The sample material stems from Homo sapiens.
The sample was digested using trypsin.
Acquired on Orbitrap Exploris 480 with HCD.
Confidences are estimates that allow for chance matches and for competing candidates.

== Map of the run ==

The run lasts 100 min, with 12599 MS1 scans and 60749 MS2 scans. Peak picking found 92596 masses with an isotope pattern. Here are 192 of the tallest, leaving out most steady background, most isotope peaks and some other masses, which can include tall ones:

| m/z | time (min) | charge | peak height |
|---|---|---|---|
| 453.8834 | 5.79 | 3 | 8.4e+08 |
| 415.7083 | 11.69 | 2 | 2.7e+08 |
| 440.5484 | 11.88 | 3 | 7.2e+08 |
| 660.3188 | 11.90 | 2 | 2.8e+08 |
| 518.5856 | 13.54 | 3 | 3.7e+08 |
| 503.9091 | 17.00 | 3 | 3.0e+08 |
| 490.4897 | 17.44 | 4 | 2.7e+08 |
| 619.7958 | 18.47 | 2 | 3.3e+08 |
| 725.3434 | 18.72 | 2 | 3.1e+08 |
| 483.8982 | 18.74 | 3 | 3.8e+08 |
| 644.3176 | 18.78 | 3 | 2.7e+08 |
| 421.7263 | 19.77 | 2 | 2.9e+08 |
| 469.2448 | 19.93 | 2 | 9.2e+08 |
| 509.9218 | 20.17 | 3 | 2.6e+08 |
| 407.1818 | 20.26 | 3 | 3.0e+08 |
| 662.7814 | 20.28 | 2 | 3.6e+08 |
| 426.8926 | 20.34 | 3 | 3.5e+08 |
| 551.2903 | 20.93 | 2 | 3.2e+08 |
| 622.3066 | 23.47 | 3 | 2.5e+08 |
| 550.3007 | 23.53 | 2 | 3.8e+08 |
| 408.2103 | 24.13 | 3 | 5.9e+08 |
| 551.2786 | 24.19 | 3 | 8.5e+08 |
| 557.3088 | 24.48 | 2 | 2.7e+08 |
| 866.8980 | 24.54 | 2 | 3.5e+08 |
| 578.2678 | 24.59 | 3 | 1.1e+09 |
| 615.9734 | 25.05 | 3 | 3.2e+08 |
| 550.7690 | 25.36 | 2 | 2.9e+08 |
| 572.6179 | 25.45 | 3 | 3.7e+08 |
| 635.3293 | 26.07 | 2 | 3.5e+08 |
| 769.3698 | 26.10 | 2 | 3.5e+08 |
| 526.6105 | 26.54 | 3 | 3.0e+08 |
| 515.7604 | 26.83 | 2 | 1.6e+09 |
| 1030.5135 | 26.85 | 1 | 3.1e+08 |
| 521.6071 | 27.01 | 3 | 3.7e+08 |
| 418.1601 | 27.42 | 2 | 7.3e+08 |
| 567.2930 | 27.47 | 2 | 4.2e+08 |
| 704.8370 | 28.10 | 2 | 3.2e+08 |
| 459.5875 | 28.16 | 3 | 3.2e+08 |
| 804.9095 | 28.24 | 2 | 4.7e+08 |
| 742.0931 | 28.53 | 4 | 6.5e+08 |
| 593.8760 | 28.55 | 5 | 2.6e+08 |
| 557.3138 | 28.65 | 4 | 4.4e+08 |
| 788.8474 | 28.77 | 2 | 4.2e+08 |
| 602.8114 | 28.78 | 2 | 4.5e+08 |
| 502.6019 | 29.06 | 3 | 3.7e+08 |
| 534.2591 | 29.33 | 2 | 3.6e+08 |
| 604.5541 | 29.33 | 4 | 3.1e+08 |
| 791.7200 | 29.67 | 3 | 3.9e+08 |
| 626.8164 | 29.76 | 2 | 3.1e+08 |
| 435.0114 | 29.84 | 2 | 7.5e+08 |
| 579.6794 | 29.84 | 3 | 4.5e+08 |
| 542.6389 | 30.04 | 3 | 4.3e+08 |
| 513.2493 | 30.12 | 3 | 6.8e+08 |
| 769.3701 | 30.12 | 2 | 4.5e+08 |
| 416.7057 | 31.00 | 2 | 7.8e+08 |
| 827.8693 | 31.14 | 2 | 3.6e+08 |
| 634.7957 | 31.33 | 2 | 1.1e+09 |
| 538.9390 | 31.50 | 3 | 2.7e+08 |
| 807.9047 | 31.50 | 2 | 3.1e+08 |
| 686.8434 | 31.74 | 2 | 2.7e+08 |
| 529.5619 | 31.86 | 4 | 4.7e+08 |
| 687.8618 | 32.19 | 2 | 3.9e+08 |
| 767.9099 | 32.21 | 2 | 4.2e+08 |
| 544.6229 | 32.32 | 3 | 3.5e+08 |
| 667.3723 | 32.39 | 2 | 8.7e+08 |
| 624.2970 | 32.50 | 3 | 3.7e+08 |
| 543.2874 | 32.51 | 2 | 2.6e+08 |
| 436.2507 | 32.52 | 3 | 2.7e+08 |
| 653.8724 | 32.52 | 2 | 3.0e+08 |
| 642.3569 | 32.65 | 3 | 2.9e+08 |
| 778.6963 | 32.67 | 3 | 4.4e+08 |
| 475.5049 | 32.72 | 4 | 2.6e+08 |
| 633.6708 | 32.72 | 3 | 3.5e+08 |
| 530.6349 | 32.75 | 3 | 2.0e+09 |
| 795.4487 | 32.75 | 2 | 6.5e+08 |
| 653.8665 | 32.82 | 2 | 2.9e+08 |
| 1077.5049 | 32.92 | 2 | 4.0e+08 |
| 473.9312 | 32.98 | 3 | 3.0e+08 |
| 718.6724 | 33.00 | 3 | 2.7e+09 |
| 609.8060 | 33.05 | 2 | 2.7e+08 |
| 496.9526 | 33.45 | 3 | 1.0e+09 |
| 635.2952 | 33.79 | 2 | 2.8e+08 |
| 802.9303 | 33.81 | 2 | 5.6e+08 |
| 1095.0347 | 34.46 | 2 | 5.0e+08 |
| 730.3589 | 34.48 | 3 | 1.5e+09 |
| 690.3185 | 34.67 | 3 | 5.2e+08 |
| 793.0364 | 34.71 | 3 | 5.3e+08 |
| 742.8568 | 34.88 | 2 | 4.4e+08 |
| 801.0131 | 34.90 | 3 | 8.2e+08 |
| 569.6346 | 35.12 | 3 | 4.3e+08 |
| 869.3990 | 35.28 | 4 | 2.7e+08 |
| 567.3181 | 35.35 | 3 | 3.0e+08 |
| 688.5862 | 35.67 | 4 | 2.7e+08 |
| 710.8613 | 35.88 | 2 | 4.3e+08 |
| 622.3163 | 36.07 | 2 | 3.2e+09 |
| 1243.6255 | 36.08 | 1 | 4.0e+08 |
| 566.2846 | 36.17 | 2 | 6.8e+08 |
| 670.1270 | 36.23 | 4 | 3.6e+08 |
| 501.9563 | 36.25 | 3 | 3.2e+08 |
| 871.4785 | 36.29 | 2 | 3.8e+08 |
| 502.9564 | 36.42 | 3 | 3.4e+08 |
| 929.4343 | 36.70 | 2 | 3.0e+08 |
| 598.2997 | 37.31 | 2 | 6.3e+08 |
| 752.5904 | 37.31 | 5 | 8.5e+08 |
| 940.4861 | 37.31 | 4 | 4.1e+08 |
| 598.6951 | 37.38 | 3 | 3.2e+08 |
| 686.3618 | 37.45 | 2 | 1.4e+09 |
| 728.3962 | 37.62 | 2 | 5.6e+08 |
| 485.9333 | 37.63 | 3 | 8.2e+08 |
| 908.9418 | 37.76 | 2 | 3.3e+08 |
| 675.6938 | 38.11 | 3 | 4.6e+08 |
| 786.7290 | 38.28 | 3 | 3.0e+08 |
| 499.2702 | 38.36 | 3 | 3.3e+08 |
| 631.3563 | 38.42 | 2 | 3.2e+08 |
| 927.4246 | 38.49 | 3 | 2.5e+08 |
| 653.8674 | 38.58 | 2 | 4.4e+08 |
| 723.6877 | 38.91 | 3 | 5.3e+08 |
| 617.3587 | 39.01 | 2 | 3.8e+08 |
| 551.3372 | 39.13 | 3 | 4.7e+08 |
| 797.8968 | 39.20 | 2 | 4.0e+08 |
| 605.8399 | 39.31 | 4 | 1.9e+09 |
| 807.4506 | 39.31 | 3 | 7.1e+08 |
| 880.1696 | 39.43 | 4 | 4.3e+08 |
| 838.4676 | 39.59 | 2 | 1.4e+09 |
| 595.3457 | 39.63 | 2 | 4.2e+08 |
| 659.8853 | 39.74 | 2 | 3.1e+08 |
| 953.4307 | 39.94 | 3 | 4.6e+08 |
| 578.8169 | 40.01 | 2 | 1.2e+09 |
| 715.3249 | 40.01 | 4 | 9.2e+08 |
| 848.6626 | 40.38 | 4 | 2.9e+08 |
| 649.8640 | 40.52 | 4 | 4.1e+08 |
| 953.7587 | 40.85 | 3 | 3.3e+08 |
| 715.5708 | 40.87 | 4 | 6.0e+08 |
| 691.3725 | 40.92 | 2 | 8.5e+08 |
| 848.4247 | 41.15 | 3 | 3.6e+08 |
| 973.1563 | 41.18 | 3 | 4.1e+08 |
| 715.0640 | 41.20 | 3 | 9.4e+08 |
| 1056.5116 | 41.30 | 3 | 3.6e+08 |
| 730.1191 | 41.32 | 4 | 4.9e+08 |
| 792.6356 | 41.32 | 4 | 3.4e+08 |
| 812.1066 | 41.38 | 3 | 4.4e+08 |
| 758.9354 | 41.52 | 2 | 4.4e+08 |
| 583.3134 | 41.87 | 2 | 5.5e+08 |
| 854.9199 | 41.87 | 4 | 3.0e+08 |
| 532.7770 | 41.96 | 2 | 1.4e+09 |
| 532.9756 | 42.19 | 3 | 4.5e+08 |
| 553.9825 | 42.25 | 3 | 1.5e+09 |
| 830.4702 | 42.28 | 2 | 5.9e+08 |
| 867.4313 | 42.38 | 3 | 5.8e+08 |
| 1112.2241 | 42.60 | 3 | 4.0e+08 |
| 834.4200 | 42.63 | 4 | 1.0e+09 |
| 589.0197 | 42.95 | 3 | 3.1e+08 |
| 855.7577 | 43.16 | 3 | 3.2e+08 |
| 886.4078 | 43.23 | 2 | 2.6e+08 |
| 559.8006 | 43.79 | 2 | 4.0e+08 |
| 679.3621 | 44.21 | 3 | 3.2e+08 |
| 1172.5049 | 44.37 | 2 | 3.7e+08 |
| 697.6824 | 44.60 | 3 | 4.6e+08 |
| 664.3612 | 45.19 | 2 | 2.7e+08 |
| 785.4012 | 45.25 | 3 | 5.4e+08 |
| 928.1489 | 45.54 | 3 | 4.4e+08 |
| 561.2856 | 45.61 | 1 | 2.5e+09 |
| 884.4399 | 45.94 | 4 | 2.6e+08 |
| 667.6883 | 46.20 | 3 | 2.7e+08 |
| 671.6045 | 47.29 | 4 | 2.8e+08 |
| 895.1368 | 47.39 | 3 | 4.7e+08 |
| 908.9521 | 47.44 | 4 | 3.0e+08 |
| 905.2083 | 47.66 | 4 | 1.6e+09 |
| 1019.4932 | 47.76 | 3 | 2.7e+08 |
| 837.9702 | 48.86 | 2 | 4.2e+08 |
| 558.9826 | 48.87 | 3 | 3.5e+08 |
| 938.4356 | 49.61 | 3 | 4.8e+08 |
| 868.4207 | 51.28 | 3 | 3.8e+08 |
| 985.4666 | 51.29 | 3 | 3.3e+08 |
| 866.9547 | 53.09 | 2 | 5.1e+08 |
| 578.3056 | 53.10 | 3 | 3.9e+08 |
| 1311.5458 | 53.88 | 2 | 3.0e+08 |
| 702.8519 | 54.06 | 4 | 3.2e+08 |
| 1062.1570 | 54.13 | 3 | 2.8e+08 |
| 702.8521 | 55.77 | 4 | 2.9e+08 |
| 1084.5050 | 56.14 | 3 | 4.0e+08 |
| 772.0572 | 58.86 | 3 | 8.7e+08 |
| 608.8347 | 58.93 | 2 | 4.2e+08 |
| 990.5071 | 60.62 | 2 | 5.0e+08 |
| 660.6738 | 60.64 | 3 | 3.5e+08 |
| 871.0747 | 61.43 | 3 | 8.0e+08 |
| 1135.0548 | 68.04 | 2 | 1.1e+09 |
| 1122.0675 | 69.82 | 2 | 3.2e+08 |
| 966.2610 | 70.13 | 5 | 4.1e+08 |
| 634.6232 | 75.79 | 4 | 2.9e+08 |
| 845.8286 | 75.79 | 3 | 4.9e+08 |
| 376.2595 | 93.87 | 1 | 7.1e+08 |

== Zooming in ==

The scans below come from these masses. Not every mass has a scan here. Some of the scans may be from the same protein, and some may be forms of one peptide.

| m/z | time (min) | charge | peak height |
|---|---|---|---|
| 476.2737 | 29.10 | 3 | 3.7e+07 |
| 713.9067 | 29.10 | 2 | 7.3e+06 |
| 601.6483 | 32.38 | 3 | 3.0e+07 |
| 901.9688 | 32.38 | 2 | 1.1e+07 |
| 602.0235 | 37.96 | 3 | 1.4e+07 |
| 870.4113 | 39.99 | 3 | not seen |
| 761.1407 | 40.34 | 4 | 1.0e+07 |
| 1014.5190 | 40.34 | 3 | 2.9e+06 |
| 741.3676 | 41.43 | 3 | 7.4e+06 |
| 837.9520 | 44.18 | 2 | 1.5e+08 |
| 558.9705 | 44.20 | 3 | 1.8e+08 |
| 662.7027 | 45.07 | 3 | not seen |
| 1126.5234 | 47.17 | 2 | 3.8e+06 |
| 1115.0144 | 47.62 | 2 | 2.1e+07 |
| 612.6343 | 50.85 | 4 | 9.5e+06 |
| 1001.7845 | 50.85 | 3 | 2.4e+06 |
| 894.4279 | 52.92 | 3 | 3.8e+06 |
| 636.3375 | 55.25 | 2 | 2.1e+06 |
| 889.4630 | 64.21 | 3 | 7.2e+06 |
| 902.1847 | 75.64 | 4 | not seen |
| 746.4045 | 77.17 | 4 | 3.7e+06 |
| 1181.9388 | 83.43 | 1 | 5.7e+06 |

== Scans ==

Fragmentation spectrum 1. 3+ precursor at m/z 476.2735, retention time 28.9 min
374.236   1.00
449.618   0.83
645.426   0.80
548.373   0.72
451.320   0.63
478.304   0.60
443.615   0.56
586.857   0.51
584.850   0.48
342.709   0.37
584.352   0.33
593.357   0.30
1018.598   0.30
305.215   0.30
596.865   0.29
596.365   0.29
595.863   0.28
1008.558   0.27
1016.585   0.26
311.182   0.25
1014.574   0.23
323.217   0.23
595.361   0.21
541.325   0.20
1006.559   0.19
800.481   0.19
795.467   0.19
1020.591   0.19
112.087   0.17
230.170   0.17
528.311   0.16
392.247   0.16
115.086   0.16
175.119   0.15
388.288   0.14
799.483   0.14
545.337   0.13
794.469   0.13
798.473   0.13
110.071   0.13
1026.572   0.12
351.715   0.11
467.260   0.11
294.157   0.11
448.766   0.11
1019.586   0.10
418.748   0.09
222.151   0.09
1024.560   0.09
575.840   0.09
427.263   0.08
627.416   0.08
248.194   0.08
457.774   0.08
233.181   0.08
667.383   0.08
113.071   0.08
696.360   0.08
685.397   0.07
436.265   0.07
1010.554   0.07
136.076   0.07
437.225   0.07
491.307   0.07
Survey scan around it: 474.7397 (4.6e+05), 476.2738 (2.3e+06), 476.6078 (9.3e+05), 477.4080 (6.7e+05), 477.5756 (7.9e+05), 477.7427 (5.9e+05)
Labelled peaks:
y1 +K(tmtpro) 451.32
y2 +P 548.37
y3 +P 645.43
y3 2+ 323.22
y6 2+ +PGR 478.30
y3-H2O 627.42
b3-H3PO4 528.31
b4-H3PO4 2+ 342.71
p-H3PO4 3+ 443.62
int(PGR) 311.18
imm(R-NH3) 112.09
tag ion 305.22
Plausible peptides:
* (tmtpro)-S(ph)PGRPPK(tmtpro) (confidence 99%)
Protein: Delta(14)-sterol reductase LBR (LBR, Q14739)

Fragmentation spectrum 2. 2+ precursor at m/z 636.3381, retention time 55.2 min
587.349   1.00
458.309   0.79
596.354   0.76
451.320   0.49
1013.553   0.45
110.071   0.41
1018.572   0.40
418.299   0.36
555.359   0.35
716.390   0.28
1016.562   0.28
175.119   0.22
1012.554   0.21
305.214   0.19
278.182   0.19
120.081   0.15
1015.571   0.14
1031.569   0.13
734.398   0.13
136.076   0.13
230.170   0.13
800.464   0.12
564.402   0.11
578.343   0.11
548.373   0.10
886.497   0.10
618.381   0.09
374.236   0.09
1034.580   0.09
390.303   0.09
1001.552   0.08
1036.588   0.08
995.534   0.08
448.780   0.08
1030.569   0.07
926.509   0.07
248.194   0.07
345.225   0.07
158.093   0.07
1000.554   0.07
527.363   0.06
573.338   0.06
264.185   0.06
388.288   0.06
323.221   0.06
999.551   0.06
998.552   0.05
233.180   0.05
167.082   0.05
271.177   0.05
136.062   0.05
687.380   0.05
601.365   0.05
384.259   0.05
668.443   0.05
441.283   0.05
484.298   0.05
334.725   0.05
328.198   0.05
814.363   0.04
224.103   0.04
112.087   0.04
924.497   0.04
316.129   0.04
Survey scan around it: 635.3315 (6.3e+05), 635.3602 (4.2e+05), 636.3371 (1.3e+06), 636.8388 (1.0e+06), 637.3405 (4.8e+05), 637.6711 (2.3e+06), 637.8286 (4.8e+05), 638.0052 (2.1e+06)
Labelled peaks:
y1 +R 175.12
y3 +GL 345.23
y4 +L 458.31
y5 +D 573.34
y6 +N 687.38
y7 +L 800.46
b4 814.36
y1-NH3 158.09
y2-NH3 271.18
y3-NH3 328.20
y4-NH3 441.28
b3-H3PO4 601.37
b4-H3PO4 716.39
b6-H3PO4 886.50
p-H3PO4 2+ 587.35
imm(R-NH3) 112.09
tag ion 305.21
Plausible peptides:
* (tmtpro)-S(ph)LNDLGLR (confidence 99%)
Protein: Cordon-bleu protein-like 1 (COBLL1, Q53SF7)

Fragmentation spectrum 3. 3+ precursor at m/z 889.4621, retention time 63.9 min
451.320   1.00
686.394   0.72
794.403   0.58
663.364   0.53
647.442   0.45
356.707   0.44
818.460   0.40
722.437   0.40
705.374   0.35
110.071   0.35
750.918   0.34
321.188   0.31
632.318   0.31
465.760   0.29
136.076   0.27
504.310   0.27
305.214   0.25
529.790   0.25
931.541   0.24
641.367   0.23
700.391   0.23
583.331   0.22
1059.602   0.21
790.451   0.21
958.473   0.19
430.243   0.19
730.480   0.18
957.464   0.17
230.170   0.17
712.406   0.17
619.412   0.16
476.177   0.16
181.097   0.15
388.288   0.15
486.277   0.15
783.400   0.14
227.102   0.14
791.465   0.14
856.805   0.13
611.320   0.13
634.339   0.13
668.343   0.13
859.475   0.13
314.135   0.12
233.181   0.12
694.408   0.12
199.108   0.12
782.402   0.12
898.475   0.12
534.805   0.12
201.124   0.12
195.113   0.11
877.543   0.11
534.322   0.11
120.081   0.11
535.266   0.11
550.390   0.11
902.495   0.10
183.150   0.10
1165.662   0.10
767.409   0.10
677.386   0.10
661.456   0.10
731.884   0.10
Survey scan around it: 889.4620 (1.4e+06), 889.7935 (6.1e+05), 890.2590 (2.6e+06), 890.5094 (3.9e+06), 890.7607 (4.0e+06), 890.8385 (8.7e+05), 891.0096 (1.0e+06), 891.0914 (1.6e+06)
Labelled peaks:
y1 +K(tmtpro) 451.32
y2 +V 550.39
y3 +P 647.44
b3 +(tmtpro)-GAA 504.31
b4 +H 641.37
b4 2+ 321.19
b5 +A 712.41
b5 2+ 356.71
b6 +F 859.48
b6 2+ 430.24
b7 2+ +A 465.76
b8 2+ +Q 529.79
b9 2+ +Y 611.32
b10 2+ +N 668.34
b12 2+ +LD 782.40
y4-H3PO4 730.48
y5-H3PO4 877.54
p-H3PO4 3+ 856.81
imm(H) 110.07
imm(F) 120.08
imm(Y) 136.08
tag ion 305.21
Plausible peptides:
* (tmtpro)-GAAHAFAQYNLDQFT(ph)PVK(tmtpro) (confidence 99%)
Protein: F-actin-capping protein subunit alpha-2 (CAPZA2, P47755)

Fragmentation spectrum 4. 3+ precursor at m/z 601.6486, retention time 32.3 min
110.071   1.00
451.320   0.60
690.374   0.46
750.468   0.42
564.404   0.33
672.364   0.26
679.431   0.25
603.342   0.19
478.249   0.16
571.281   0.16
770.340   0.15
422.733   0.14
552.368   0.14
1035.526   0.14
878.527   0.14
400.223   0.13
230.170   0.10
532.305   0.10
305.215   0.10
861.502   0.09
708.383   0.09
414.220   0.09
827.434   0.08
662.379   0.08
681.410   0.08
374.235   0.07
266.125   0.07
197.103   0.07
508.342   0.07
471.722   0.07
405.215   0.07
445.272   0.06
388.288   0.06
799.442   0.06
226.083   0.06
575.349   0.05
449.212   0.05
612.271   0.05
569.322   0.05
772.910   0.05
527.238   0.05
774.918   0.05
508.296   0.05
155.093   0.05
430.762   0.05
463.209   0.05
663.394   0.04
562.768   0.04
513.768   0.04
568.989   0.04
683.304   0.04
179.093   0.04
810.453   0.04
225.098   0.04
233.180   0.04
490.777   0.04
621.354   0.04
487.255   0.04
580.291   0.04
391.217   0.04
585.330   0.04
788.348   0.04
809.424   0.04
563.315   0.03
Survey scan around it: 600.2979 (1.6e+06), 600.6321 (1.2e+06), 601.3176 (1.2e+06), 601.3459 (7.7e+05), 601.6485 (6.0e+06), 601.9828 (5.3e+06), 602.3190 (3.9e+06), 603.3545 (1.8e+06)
Labelled peaks:
y1 +K(tmtpro) 451.32
y2 +I 564.40
y3 +D 679.43
y4 +A 750.47
y5 +Q 878.53
y6 2+ +H 508.30
b5 788.35
b6 2+ +H 463.21
b7 2+ +Q 527.24
y5-NH3 861.50
y5-H2O 2+ 430.76
b2-H3PO4 445.27
b3-H3PO4 532.31
b3-H2O 612.27
b4-H3PO4 603.34
b4-H2O 683.30
b5-H3PO4 690.37
b5-H2O 770.34
b6-H3PO4 827.43
b6-H3PO4 2+ 414.22
b7-H3PO4 2+ 478.25
b8-H3PO4 2+ 513.77
b9-H3PO4 2+ 571.28
p-H3PO4 3+ 568.99
int(SH-CO) 197.10
int(SH) 225.10
int(HQ) 266.13
imm(H) 110.07
tag ion 305.22
p-H3PO4 3+ isotope 569.32
Plausible peptides:
* (tmtpro)-S(ph)ASASHQADIK(tmtpro) (confidence 99%)
Protein: Delta(14)-sterol reductase LBR (LBR, Q14739)

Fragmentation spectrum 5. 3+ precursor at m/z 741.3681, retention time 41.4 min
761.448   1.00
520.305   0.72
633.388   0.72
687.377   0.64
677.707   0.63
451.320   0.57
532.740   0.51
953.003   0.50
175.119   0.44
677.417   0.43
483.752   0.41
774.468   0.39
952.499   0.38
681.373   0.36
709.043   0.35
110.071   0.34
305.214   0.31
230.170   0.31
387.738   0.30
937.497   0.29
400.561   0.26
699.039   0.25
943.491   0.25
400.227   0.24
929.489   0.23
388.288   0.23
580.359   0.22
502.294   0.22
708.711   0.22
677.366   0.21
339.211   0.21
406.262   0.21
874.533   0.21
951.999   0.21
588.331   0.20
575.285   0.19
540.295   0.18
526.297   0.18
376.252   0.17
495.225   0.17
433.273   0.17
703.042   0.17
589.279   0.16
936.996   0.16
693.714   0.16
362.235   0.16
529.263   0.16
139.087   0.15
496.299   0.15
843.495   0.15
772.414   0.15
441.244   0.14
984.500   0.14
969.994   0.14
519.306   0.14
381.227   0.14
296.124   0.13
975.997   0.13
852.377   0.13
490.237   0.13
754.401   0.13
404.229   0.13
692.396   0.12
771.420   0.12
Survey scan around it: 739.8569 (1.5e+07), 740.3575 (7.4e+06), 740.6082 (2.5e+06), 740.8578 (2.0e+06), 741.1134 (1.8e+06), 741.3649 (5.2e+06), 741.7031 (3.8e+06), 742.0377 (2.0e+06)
Labelled peaks:
y1 +R 175.12
b1 +(tmtpro)-A 376.25
b2 +G 433.27
b3 +S 520.31
b4 +L 633.39
b5 +Q 761.45
b6 +L 874.53
y7-H3PO4 771.42
y7-NH3 852.38
y9-H3PO4 929.49
b3-H2O 502.29
p-H3PO4 3+ 708.71
tag ion 305.21
p-H3PO4 3+ isotope 709.04
Plausible peptides:
* (tmtpro)-AGSLQLSSM(ox)SAGNSS(ph)LRR (confidence 40%)
* (tmtpro)-AGSLQLSSM(ox)SAGNS(ph)SLRR (confidence 40%)
* (tmtpro)-AGSLQLSSM(ox)S(ph)AGNSSLRR (confidence 5%)
* (tmtpro)-AGSLQLS(ph)SM(ox)SAGNSSLRR (confidence 5%)
These differ only in where the modification sits.
Protein: Cordon-bleu protein-like 1 (COBLL1, Q53SF7)

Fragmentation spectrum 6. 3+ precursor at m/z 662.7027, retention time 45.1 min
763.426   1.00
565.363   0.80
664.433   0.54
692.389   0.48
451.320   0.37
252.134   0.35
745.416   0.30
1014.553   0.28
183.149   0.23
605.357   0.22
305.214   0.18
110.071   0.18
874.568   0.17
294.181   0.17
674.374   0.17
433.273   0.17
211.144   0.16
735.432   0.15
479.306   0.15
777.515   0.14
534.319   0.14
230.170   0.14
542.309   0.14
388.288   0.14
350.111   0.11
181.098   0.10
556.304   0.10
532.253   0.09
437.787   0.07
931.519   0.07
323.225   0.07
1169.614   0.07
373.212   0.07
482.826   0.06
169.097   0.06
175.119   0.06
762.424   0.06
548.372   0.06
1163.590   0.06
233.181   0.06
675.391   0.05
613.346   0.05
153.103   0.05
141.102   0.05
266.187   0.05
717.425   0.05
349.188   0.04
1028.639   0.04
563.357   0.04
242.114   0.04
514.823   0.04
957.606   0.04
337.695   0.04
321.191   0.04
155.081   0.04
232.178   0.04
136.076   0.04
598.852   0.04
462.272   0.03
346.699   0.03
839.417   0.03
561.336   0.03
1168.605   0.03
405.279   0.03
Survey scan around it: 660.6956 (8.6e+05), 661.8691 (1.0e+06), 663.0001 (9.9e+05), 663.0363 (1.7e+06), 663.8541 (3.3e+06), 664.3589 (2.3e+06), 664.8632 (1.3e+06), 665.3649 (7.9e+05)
Labelled peaks:
y1 +K(tmtpro) 451.32
y2 +N 565.36
y3 +V 664.43
y4 +L 777.52
y5 +P 874.57
y5 2+ 437.79
b1 +(tmtpro)-Q 433.27
b2 +T 534.32
b3 +A 605.36
b4 +S 692.39
b5 +A 763.43
b7 +PA 931.52
y6-H3PO4 957.61
y6-H3PO4 2+ 479.31
y7-H3PO4 1028.64
y7-H3PO4 2+ 514.82
b4-H2O 674.37
b5-H2O 745.42
b8-H3PO4 1014.55
a1 405.28
a5 735.43
int(AP-CO) 141.10
int(AP) 169.10
int(PL-CO) 183.15
int(PL) 211.14
int(PAT(ph)) 350.11
tag ion 305.21
Plausible peptides:
* (tmtpro)-QTASAPAT(ph)PLVNK(tmtpro) (confidence 99%)
Protein: Cordon-bleu protein-like 1 (COBLL1, Q53SF7)

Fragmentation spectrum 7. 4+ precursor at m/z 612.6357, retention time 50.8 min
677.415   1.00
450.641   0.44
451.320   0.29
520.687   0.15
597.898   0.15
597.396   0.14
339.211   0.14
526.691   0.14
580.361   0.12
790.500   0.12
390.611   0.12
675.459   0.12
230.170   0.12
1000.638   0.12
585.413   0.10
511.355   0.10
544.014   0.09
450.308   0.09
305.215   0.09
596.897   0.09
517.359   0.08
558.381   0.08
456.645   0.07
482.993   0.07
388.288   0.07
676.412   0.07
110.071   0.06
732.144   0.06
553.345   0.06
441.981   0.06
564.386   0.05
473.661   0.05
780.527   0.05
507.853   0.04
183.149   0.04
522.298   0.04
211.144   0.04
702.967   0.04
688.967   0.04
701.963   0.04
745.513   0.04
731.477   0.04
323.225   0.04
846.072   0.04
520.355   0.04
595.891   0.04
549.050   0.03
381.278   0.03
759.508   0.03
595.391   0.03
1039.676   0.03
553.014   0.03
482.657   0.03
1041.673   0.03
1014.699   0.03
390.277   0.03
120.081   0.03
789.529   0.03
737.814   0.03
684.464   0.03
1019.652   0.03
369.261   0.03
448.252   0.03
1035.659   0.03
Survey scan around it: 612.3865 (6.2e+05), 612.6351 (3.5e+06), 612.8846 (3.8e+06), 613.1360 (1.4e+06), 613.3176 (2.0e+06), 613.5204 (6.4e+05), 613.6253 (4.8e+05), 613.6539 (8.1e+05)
Labelled peaks:
y1 +K(tmtpro) 451.32
y2 +E 580.36
y3 +P 677.42
y3 2+ 339.21
y4 +I 790.50
y6 +PI 1000.64
b1 2+ +(tmtpro)-K(tmtpro) 369.26
b2 2+ +K(tmtpro) 585.41
b2 3+ 390.61
b6 3+ 553.35
b4-H3PO4 2+ 675.46
b6-H3PO4 2+ 780.53
int(PI-CO) 183.15
int(PI) 211.14
tag ion 305.22
Plausible peptides:
* (tmtpro)-K(tmtpro)K(tmtpro)PT(ph)PIIPEK(tmtpro) (confidence 99%)
Protein: Cordon-bleu protein-like 1 (COBLL1, Q53SF7)

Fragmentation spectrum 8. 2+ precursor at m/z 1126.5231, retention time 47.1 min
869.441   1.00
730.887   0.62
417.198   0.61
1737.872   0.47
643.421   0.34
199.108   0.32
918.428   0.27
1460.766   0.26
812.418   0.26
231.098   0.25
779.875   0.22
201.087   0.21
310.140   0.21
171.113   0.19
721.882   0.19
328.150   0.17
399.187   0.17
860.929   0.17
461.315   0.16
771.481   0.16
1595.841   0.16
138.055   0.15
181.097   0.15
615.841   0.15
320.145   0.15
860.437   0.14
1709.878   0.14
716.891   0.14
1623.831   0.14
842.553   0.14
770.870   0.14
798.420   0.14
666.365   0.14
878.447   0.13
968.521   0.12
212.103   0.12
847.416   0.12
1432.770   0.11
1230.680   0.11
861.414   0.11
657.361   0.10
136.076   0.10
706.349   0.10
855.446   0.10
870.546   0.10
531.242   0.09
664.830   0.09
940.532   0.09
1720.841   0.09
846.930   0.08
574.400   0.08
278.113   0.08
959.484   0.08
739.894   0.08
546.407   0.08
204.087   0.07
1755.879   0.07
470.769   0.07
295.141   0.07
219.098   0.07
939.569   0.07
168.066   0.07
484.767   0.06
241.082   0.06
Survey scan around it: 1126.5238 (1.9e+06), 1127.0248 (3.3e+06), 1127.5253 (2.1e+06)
Labelled peaks:
y2 +EA 219.10
y3 +T 320.15
y4 +P 417.20
y5 +N 531.24
b1 +(tmtpro)-R 461.32
b2 +I 574.40
b5 +S(ph)QV 968.52
b9 2+ 664.83
b11 2+ +TE 779.88
b12 2+ +Y 861.41
b13 2+ +N 918.43
y2-H2O 201.09
y4-H2O 399.19
b3-H3PO4 643.42
b4-H3PO4 771.48
b5-H3PO4 870.55
b9-H3PO4 1230.68
b9-H3PO4 2+ 615.84
b10-H3PO4 2+ 666.37
b10-H2O 2+ 706.35
b11-H3PO4 1460.77
b11-H3PO4 2+ 730.89
b11-H2O 2+ 770.87
b12-H3PO4 1623.83
b12-H3PO4 2+ 812.42
b13-H3PO4 1737.87
a2 546.41
a5 940.53
int(PT-CO) 171.11
int(PT-H2O) 181.10
int(PT) 199.11
int(NP) 212.10
int(ET) 231.10
int(YN) 278.11
int(PTE-H2O) 310.14
int(PTE) 328.15
imm(Y) 136.08
Plausible peptides:
* (tmtpro)-RIS(ph)QVSSGETEYNPTEA (confidence 90%)
Protein: Neurobeachin-like protein 2 (NBEAL2, Q6ZNJ1)

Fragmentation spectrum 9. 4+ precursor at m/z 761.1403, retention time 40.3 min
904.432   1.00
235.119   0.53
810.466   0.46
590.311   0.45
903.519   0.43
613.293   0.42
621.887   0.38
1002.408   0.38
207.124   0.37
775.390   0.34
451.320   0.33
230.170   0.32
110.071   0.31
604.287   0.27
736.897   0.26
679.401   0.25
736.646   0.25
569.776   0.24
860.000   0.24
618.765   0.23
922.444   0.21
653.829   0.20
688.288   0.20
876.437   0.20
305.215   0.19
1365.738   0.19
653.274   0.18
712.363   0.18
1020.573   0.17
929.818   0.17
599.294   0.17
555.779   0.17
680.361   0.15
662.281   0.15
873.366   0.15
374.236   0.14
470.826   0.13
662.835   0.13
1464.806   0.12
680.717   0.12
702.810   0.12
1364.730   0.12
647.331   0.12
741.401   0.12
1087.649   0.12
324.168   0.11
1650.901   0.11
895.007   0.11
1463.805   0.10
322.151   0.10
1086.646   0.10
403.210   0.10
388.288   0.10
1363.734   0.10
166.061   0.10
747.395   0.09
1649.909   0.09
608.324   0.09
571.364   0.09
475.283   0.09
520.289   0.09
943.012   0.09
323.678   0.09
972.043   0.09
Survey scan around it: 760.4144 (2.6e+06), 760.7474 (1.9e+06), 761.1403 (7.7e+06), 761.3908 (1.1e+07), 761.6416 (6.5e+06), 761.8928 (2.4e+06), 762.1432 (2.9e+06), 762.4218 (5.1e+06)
Labelled peaks:
y1 +K(tmtpro) 451.32
y3 2+ +GK(tmtpro) 470.83
y5 2+ +SN 571.36
y6 2+ +T 621.89
y7 2+ +D 679.40
y9 2+ +VY 810.47
y10 2+ +V 860.00
y11 2+ +S 903.52
y12 2+ +H 972.04
y13 2+ +P 1020.57
y13 3+ 680.72
b3 +(tmtpro)-S(ph)TD 688.29
b5 +GQ 873.37
b6 +E 1002.41
b8 2+ +PH 618.77
b9 2+ +S 662.28
y11-NH3 2+ 895.01
b2-H3PO4 475.28
b3-H3PO4 590.31
b4-H3PO4 647.33
b5-H3PO4 775.39
b6-H3PO4 904.43
b8-H3PO4 2+ 569.78
b9-H3PO4 2+ 613.29
b9-H2O 2+ 653.27
b10-H2O 2+ 702.81
b11-H3PO4 2+ 712.36
p-H3PO4 4+ 736.65
int(PH-CO) 207.12
int(PH) 235.12
int(PHS) 322.15
int(HSV) 324.17
int(PHSVV) 520.29
imm(H) 110.07
tag ion 305.22
p-H3PO4 4+ isotope 736.90
Plausible peptides:
* (tmtpro)-S(ph)TDGQEPHSVVYDTSNGK(tmtpro)K(tmtpro) (confidence 95%)
Protein: Cordon-bleu protein-like 1 (COBLL1, Q53SF7)

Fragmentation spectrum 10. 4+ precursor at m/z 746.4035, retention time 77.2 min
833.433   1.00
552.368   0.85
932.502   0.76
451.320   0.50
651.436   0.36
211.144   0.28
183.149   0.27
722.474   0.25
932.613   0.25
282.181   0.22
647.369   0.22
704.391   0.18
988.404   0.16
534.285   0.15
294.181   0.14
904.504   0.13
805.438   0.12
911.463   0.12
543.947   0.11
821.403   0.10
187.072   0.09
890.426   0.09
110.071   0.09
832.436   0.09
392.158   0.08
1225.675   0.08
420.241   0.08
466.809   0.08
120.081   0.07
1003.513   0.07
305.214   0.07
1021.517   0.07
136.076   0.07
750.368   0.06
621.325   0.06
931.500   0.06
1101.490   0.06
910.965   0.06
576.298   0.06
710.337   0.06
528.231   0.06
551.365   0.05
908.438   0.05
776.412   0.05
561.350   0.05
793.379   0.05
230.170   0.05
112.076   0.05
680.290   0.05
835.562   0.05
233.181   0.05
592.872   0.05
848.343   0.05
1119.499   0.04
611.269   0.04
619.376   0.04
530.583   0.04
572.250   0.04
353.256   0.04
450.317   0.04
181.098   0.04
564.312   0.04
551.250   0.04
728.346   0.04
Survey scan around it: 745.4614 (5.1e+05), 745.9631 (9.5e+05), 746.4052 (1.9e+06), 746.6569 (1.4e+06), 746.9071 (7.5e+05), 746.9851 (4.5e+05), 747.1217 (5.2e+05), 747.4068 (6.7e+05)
Labelled peaks:
y1 +K(tmtpro) 451.32
y2 +T 552.37
y3 +V 651.44
y4 +A 722.47
y5 +L 835.56
y6 +P 932.61
y6 2+ 466.81
b1 +(tmtpro)-D 420.24
b2 +N 534.29
b3 +L 647.37
b4 +G 704.39
b5 +E 833.43
b6 +V 932.50
b9-H3PO4 1225.68
a3 619.38
a5 805.44
a6 904.50
int(PL-CO) 183.15
int(GE) 187.07
int(PL) 211.14
int(PLA) 282.18
int(PLT(ph)) 392.16
int(PTEEA) 528.23
tag ion 305.21
Plausible peptides:
* (tmtpro)-DNLGEVPLT(ph)PTEEASLPLAVTK(tmtpro) (confidence 80%)
* (tmtpro)-DNLGEVPLTPT(ph)EEASLPLAVTK(tmtpro) (confidence 10%)
* (tmtpro)-DNLGEVPLTPTEEAS(ph)LPLAVTK(tmtpro) (confidence 10%)
These differ only in where the modification sits.
Protein: Neurobeachin-like protein 2 (NBEAL2, Q6ZNJ1)

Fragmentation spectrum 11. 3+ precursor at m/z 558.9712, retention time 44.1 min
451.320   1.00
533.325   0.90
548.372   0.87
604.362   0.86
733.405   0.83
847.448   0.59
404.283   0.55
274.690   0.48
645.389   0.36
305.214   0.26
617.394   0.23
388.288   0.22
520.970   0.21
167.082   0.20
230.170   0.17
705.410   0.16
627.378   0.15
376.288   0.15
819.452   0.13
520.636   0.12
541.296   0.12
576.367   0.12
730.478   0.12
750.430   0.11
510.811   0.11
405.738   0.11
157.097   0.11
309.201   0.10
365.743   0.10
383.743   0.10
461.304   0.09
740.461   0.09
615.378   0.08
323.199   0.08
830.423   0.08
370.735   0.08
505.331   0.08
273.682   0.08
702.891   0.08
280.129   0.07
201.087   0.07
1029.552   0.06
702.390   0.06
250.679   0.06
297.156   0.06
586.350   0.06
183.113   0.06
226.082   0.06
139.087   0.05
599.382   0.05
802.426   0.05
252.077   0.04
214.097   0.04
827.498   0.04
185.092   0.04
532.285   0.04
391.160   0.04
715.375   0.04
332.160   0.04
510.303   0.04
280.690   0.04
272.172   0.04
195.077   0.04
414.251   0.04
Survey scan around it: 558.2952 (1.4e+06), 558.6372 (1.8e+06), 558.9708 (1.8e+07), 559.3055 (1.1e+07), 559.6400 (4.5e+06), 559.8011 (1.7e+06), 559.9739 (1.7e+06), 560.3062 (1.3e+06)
Labelled peaks:
y1 +K(tmtpro) 451.32
y2 +P 548.37
y2 2+ 274.69
y3 +S(ph) 715.38
b1 +(tmtpro)-V 404.28
b2 +E 533.33
b3 +A 604.36
b4 +E 733.41
b5 +N 847.45
y3-H3PO4 617.39
y3-H3PO4 2+ 309.20
y4-H3PO4 730.48
y4-H3PO4 2+ 365.74
b3-H2O 586.35
b5-NH3 830.42
b7-H3PO4 1029.55
a1 376.29
a2 505.33
a3 576.37
a4 705.41
a5 819.45
int(EA) 201.09
tag ion 305.21
Plausible peptides:
* (tmtpro)-VEAENIS(ph)PK(tmtpro) (confidence 99%)
Protein: Cordon-bleu protein-like 1 (COBLL1, Q53SF7)

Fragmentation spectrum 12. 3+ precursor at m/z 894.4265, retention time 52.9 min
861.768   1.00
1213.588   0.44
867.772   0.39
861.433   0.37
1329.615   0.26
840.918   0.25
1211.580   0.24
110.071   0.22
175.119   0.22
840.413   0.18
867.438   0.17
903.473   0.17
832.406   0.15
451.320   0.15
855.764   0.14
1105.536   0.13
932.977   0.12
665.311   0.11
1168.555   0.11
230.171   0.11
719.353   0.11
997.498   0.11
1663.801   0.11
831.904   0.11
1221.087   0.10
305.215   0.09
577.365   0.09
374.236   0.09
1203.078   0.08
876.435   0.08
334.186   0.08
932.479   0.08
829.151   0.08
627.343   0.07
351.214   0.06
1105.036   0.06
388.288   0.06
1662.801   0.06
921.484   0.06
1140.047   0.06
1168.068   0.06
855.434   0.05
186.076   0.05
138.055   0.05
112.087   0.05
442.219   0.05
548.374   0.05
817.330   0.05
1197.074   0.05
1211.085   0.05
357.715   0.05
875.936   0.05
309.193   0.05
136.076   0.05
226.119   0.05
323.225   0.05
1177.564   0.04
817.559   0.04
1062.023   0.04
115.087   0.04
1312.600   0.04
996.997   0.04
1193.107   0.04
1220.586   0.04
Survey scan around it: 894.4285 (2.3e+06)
Labelled peaks:
y1 +R 175.12
y11 1329.62
y11 2+ 665.31
y14 2+ +PPR 840.41
y15 2+ +A 875.94
y16 2+ +L 932.48
y17 2+ +E 997.00
y19 2+ +SE 1105.04
b4 817.33
y3-NH3 442.22
y11-NH3 1312.60
y14-NH3 1662.80
y14-NH3 2+ 831.90
b4-H3PO4 719.35
b6-H3PO4 903.47
b9-H3PO4 2+ 627.34
p-H3PO4 3+ 861.43
int(PPR) 351.21
imm(H) 110.07
imm(R-NH3) 112.09
tag ion 305.22
y14-NH3 2+ isotope 832.41
y14 2+ isotope 840.92
p-H3PO4 3+ isotope 861.77
y15 2+ isotope 876.44
y16 2+ isotope 932.98
y17 2+ isotope 997.50
y19 2+ isotope 1105.54
y14-NH3 isotope 1663.80
Plausible peptides:
* (tmtpro)-S(ph)SEELAPPRPPGPC(cam)SFQHFR as its M+1 isotope (confidence 85%)
Protein: SH2B adapter protein 3 (SH2B3, Q9UQQ2)

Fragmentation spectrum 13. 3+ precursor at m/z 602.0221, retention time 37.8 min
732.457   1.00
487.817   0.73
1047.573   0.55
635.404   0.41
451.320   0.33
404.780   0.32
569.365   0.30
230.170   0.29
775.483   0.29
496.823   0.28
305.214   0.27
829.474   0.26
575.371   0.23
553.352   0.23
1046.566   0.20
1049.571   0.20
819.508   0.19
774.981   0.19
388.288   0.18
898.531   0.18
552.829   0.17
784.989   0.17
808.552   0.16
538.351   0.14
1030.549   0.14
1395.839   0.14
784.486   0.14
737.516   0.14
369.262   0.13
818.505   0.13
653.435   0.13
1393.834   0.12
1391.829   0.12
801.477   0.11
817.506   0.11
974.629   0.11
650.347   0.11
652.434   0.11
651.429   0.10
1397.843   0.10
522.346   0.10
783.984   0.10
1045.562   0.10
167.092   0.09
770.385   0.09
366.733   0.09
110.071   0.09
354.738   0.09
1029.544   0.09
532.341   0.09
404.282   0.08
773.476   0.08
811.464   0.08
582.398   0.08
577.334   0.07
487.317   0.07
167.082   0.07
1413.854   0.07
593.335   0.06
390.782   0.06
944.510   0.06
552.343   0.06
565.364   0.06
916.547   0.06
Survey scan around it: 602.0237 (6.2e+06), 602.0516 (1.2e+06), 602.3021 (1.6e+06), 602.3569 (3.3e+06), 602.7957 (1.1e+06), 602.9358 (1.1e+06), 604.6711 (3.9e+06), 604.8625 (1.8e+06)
Labelled peaks:
y1 +K(tmtpro) 451.32
y2 +S 538.35
y3 +P 635.40
y4 +P 732.46
y4 2+ 366.73
b1 +(tmtpro)-K(tmtpro) 737.52
b1 2+ 369.26
b2 +A 808.55
b2 2+ 404.78
y5-H3PO4 801.48
y6-H3PO4 898.53
b4-H3PO4 974.63
b4-H3PO4 2+ 487.82
p-H3PO4 3+ 569.37
tag ion 305.21
Plausible peptides:
* (tmtpro)-K(tmtpro)APS(ph)PPSK(tmtpro) (confidence 99%)
Protein: Cordon-bleu protein-like 1 (COBLL1, Q53SF7)

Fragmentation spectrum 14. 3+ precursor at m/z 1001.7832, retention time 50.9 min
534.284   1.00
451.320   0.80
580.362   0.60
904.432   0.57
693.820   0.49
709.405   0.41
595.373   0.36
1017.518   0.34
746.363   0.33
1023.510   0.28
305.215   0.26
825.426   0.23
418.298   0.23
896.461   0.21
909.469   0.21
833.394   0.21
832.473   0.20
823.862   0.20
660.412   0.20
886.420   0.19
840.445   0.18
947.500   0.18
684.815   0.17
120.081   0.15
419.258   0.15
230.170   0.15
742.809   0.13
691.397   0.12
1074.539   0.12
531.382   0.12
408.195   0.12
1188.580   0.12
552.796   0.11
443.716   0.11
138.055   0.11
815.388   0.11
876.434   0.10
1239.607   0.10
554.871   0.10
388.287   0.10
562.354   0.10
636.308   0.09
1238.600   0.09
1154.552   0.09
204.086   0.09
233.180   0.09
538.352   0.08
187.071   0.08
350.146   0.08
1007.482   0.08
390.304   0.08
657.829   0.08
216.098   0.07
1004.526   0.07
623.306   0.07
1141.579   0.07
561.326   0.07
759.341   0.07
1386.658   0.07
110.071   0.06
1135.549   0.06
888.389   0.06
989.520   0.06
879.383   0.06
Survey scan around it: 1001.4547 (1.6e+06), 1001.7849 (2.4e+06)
Labelled peaks:
y1 +K(tmtpro) 451.32
y2 +E 580.36
y3 +E 709.41
y4 +M 840.45
b1 +(tmtpro)-N 419.26
b2 +D 534.28
b4 +PD 746.36
b5 +S 833.39
b6 +A 904.43
b7 +L 1017.52
b8 +G 1074.54
b9 +N 1188.58
y2-H2O 562.35
y3-H2O 691.40
y5-H3PO4 909.47
y6-H3PO4 1023.51
y8-H3PO4 1238.60
b5-H2O 815.39
b6-H2O 886.42
a6 876.43
a7 989.52
int(GE) 187.07
int(SQ) 216.10
imm(F) 120.08
tag ion 305.22
y8-H3PO4 isotope 1239.61
Plausible peptides:
* (tmtpro)-NDPDSALGNGSGEFSQNS(ph)MEEK(tmtpro) as its M+2 isotope (confidence 90%)
Protein: Cordon-bleu protein-like 1 (COBLL1, Q53SF7)

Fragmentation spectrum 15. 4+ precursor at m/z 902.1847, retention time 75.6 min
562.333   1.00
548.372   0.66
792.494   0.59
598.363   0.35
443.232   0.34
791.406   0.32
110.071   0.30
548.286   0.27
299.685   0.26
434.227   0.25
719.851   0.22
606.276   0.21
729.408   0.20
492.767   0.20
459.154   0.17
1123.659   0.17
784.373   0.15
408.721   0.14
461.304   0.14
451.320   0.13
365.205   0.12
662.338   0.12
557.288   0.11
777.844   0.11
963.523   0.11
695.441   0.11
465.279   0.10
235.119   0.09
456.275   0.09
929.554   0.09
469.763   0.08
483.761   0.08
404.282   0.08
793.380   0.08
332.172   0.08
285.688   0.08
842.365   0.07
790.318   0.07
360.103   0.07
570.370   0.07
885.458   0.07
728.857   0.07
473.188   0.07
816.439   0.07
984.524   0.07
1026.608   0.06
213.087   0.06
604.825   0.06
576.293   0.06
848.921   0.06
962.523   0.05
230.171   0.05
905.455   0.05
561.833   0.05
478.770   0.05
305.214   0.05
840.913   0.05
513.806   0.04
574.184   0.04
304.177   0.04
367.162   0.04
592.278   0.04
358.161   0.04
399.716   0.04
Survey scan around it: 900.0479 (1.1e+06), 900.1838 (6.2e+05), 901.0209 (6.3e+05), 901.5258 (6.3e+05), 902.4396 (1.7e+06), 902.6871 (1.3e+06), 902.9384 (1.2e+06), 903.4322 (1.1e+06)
Labelled peaks:
y1 +K(tmtpro) 451.32
y2 +P 548.37
y3 +F 695.44
y4 +P 792.49
y5 +H 929.55
y5 2+ 465.28
y6 +P 1026.61
y6 2+ 513.81
y7 +P 1123.66
y7 2+ 562.33
y11 2+ 791.41
y12 2+ +D 848.92
y13 2+ +L 905.46
b1 +(tmtpro)-V 404.28
b2 +G 461.30
b3 +H 598.36
b3 2+ 299.69
b4 +M 729.41
b4 2+ 365.21
b5 +S 816.44
b5 2+ 408.72
b8 2+ +S(ph)VE 606.28
b11 2+ +LDD 777.84
b12 2+ +E 842.37
b5-H2O 2+ 399.72
b6-H3PO4 885.46
b6-H3PO4 2+ 443.23
b7-H3PO4 984.52
b7-H3PO4 2+ 492.77
b8-H3PO4 2+ 557.29
b11-H3PO4 2+ 728.86
b12-H3PO4 2+ 793.38
a3 570.37
int(DP) 213.09
int(PH) 235.12
int(PPH) 332.17
int(ELD) 358.16
int(DDE) 360.10
int(DPDM) 459.15
int(ELDD) 473.19
int(PPHPF) 576.29
imm(H) 110.07
tag ion 305.21
Plausible peptides:
* (tmtpro)-VGHMSS(ph)VELDDELLDPDMDPPHPFPK(tmtpro) (confidence 95%)
* (tmtpro)-VGHMS(ph)SVELDDELLDPDMDPPHPFPK(tmtpro) (confidence 5%)
These differ only in where the modification sits.
Protein: H(+)/Cl(-) exchange transporter 7 (CLCN7, P51798)

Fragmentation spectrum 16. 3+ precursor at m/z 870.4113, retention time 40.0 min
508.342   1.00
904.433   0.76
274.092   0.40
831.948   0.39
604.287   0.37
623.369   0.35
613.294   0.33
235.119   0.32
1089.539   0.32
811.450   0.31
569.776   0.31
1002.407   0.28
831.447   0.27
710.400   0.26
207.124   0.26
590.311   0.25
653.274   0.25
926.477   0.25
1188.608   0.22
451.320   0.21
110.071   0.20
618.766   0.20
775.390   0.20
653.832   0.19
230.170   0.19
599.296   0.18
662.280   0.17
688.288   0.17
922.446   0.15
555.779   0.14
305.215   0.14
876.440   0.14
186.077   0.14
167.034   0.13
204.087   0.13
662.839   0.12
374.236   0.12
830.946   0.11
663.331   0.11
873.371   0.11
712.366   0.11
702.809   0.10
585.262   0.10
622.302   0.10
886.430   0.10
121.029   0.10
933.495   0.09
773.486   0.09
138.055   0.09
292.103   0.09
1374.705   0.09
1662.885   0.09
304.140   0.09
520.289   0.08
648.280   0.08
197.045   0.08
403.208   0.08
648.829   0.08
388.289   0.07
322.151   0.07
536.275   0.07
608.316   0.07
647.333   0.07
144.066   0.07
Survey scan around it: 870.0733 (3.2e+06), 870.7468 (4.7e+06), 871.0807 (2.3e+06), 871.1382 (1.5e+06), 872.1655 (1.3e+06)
Compared with scan 9, this peptide measures about 432.32 Da lighter. Recurring here: scan 9's b3, b5, b6, b8 2+, b9 2+ and y1.
Labelled peaks:
y1 +K(tmtpro) 451.32
y2 +G 508.34
b3 +(tmtpro)-S(ph)TD 688.29
b5 +GQ 873.37
b6 +E 1002.41
b8 2+ +PH 618.77
b9 2+ +S 662.28
b3-H3PO4 590.31
b4-H3PO4 647.33
b5-H3PO4 775.39
b6-H3PO4 904.43
b8-H3PO4 2+ 569.78
b9-H3PO4 2+ 613.29
b9-H2O 2+ 653.27
b10-H2O 2+ 702.81
b11-H3PO4 2+ 712.37
int(PH-CO) 207.12
int(PH) 235.12
int(PHS-H2O) 304.14
int(PHS) 322.15
int(PHSVV) 520.29
imm(H) 110.07
tag ion 305.22
Plausible peptides:
* (tmtpro)-S(ph)TDGQEPHSVVYDTSNGK(tmtpro) (confidence 80%)
* (tmtpro)-ST(ph)DGQEPHSVVYDTSNGK(tmtpro) (confidence 10%)
These differ only in where the modification sits.
Protein: Cordon-bleu protein-like 1 (COBLL1, Q53SF7)

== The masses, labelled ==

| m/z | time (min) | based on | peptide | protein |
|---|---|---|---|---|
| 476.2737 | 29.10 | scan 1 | (tmtpro)-S(ph)PGRPPK(tmtpro) | LBR |
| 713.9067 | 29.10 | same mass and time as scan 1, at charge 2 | (tmtpro)-S(ph)PGRPPK(tmtpro) | LBR |
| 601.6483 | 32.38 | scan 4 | (tmtpro)-S(ph)ASASHQADIK(tmtpro) | LBR |
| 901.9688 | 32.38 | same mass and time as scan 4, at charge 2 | (tmtpro)-S(ph)ASASHQADIK(tmtpro) | LBR |
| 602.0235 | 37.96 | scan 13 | (tmtpro)-K(tmtpro)APS(ph)PPSK(tmtpro) | COBLL1 |
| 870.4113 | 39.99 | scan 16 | (tmtpro)-S(ph)TDGQEPHSVVYDTSNGK(tmtpro) (site uncertain) | COBLL1 |
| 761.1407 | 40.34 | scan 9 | (tmtpro)-S(ph)TDGQEPHSVVYDTSNGK(tmtpro)K(tmtpro) | COBLL1 |
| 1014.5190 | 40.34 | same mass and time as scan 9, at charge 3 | (tmtpro)-S(ph)TDGQEPHSVVYDTSNGK(tmtpro)K(tmtpro) | COBLL1 |
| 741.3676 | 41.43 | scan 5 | (tmtpro)-AGSLQLSSM(ox)SAGNSS(ph)LRR (site uncertain) | COBLL1 |
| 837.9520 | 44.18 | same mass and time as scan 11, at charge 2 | (tmtpro)-VEAENIS(ph)PK(tmtpro) | COBLL1 |
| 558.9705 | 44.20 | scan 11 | (tmtpro)-VEAENIS(ph)PK(tmtpro) | COBLL1 |
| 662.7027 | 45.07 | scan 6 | (tmtpro)-QTASAPAT(ph)PLVNK(tmtpro) | COBLL1 |
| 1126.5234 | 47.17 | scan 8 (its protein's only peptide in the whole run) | (tmtpro)-RIS(ph)QVSSGETEYNPTEA | NBEAL2 (rests on one peptide) |
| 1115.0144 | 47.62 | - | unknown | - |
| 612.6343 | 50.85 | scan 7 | (tmtpro)-K(tmtpro)K(tmtpro)PT(ph)PIIPEK(tmtpro) | COBLL1 |
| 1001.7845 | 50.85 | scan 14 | (tmtpro)-NDPDSALGNGSGEFSQNS(ph)MEEK(tmtpro) as its M+2 isotope | COBLL1 |
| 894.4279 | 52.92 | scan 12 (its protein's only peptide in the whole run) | (tmtpro)-S(ph)SEELAPPRPPGPC(cam)SFQHFR as its M+1 isotope | SH2B3 (rests on one peptide) |
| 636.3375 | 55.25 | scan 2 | (tmtpro)-S(ph)LNDLGLR | COBLL1 |
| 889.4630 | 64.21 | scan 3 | (tmtpro)-GAAHAFAQYNLDQFT(ph)PVK(tmtpro) | CAPZA2 |
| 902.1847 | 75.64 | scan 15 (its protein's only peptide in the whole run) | (tmtpro)-VGHMSS(ph)VELDDELLDPDMDPPHPFPK(tmtpro) (site uncertain) | CLCN7 (rests on one peptide) |
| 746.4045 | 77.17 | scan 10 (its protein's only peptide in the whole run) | (tmtpro)-DNLGEVPLT(ph)PTEEASLPLAVTK(tmtpro) (site uncertain) | NBEAL2 (rests on one peptide) |
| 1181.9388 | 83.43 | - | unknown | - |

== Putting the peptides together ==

- Scans 1 and 4: 2 peptides of Delta(14)-sterol reductase LBR (LBR, Q14739). These scans cover residues 86-92 and 97-107 of its 615 residues.
- Scans 2, 5, 6, 7, 9, 11, 13, 14 and 16: 9 peptides of Cordon-bleu protein-like 1 (COBLL1, Q53SF7). These scans cover residues 136-145, 204-211, 253-265, 342-359, 363-370, 432-440, 457-478 and 483-501 of its 1128 residues.
- Scans 8 and 10: 2 peptides of Neurobeachin-like protein 2 (NBEAL2, Q6ZNJ1). These scans cover residues 1859-1880 and 2737-2753 of its 2754 residues.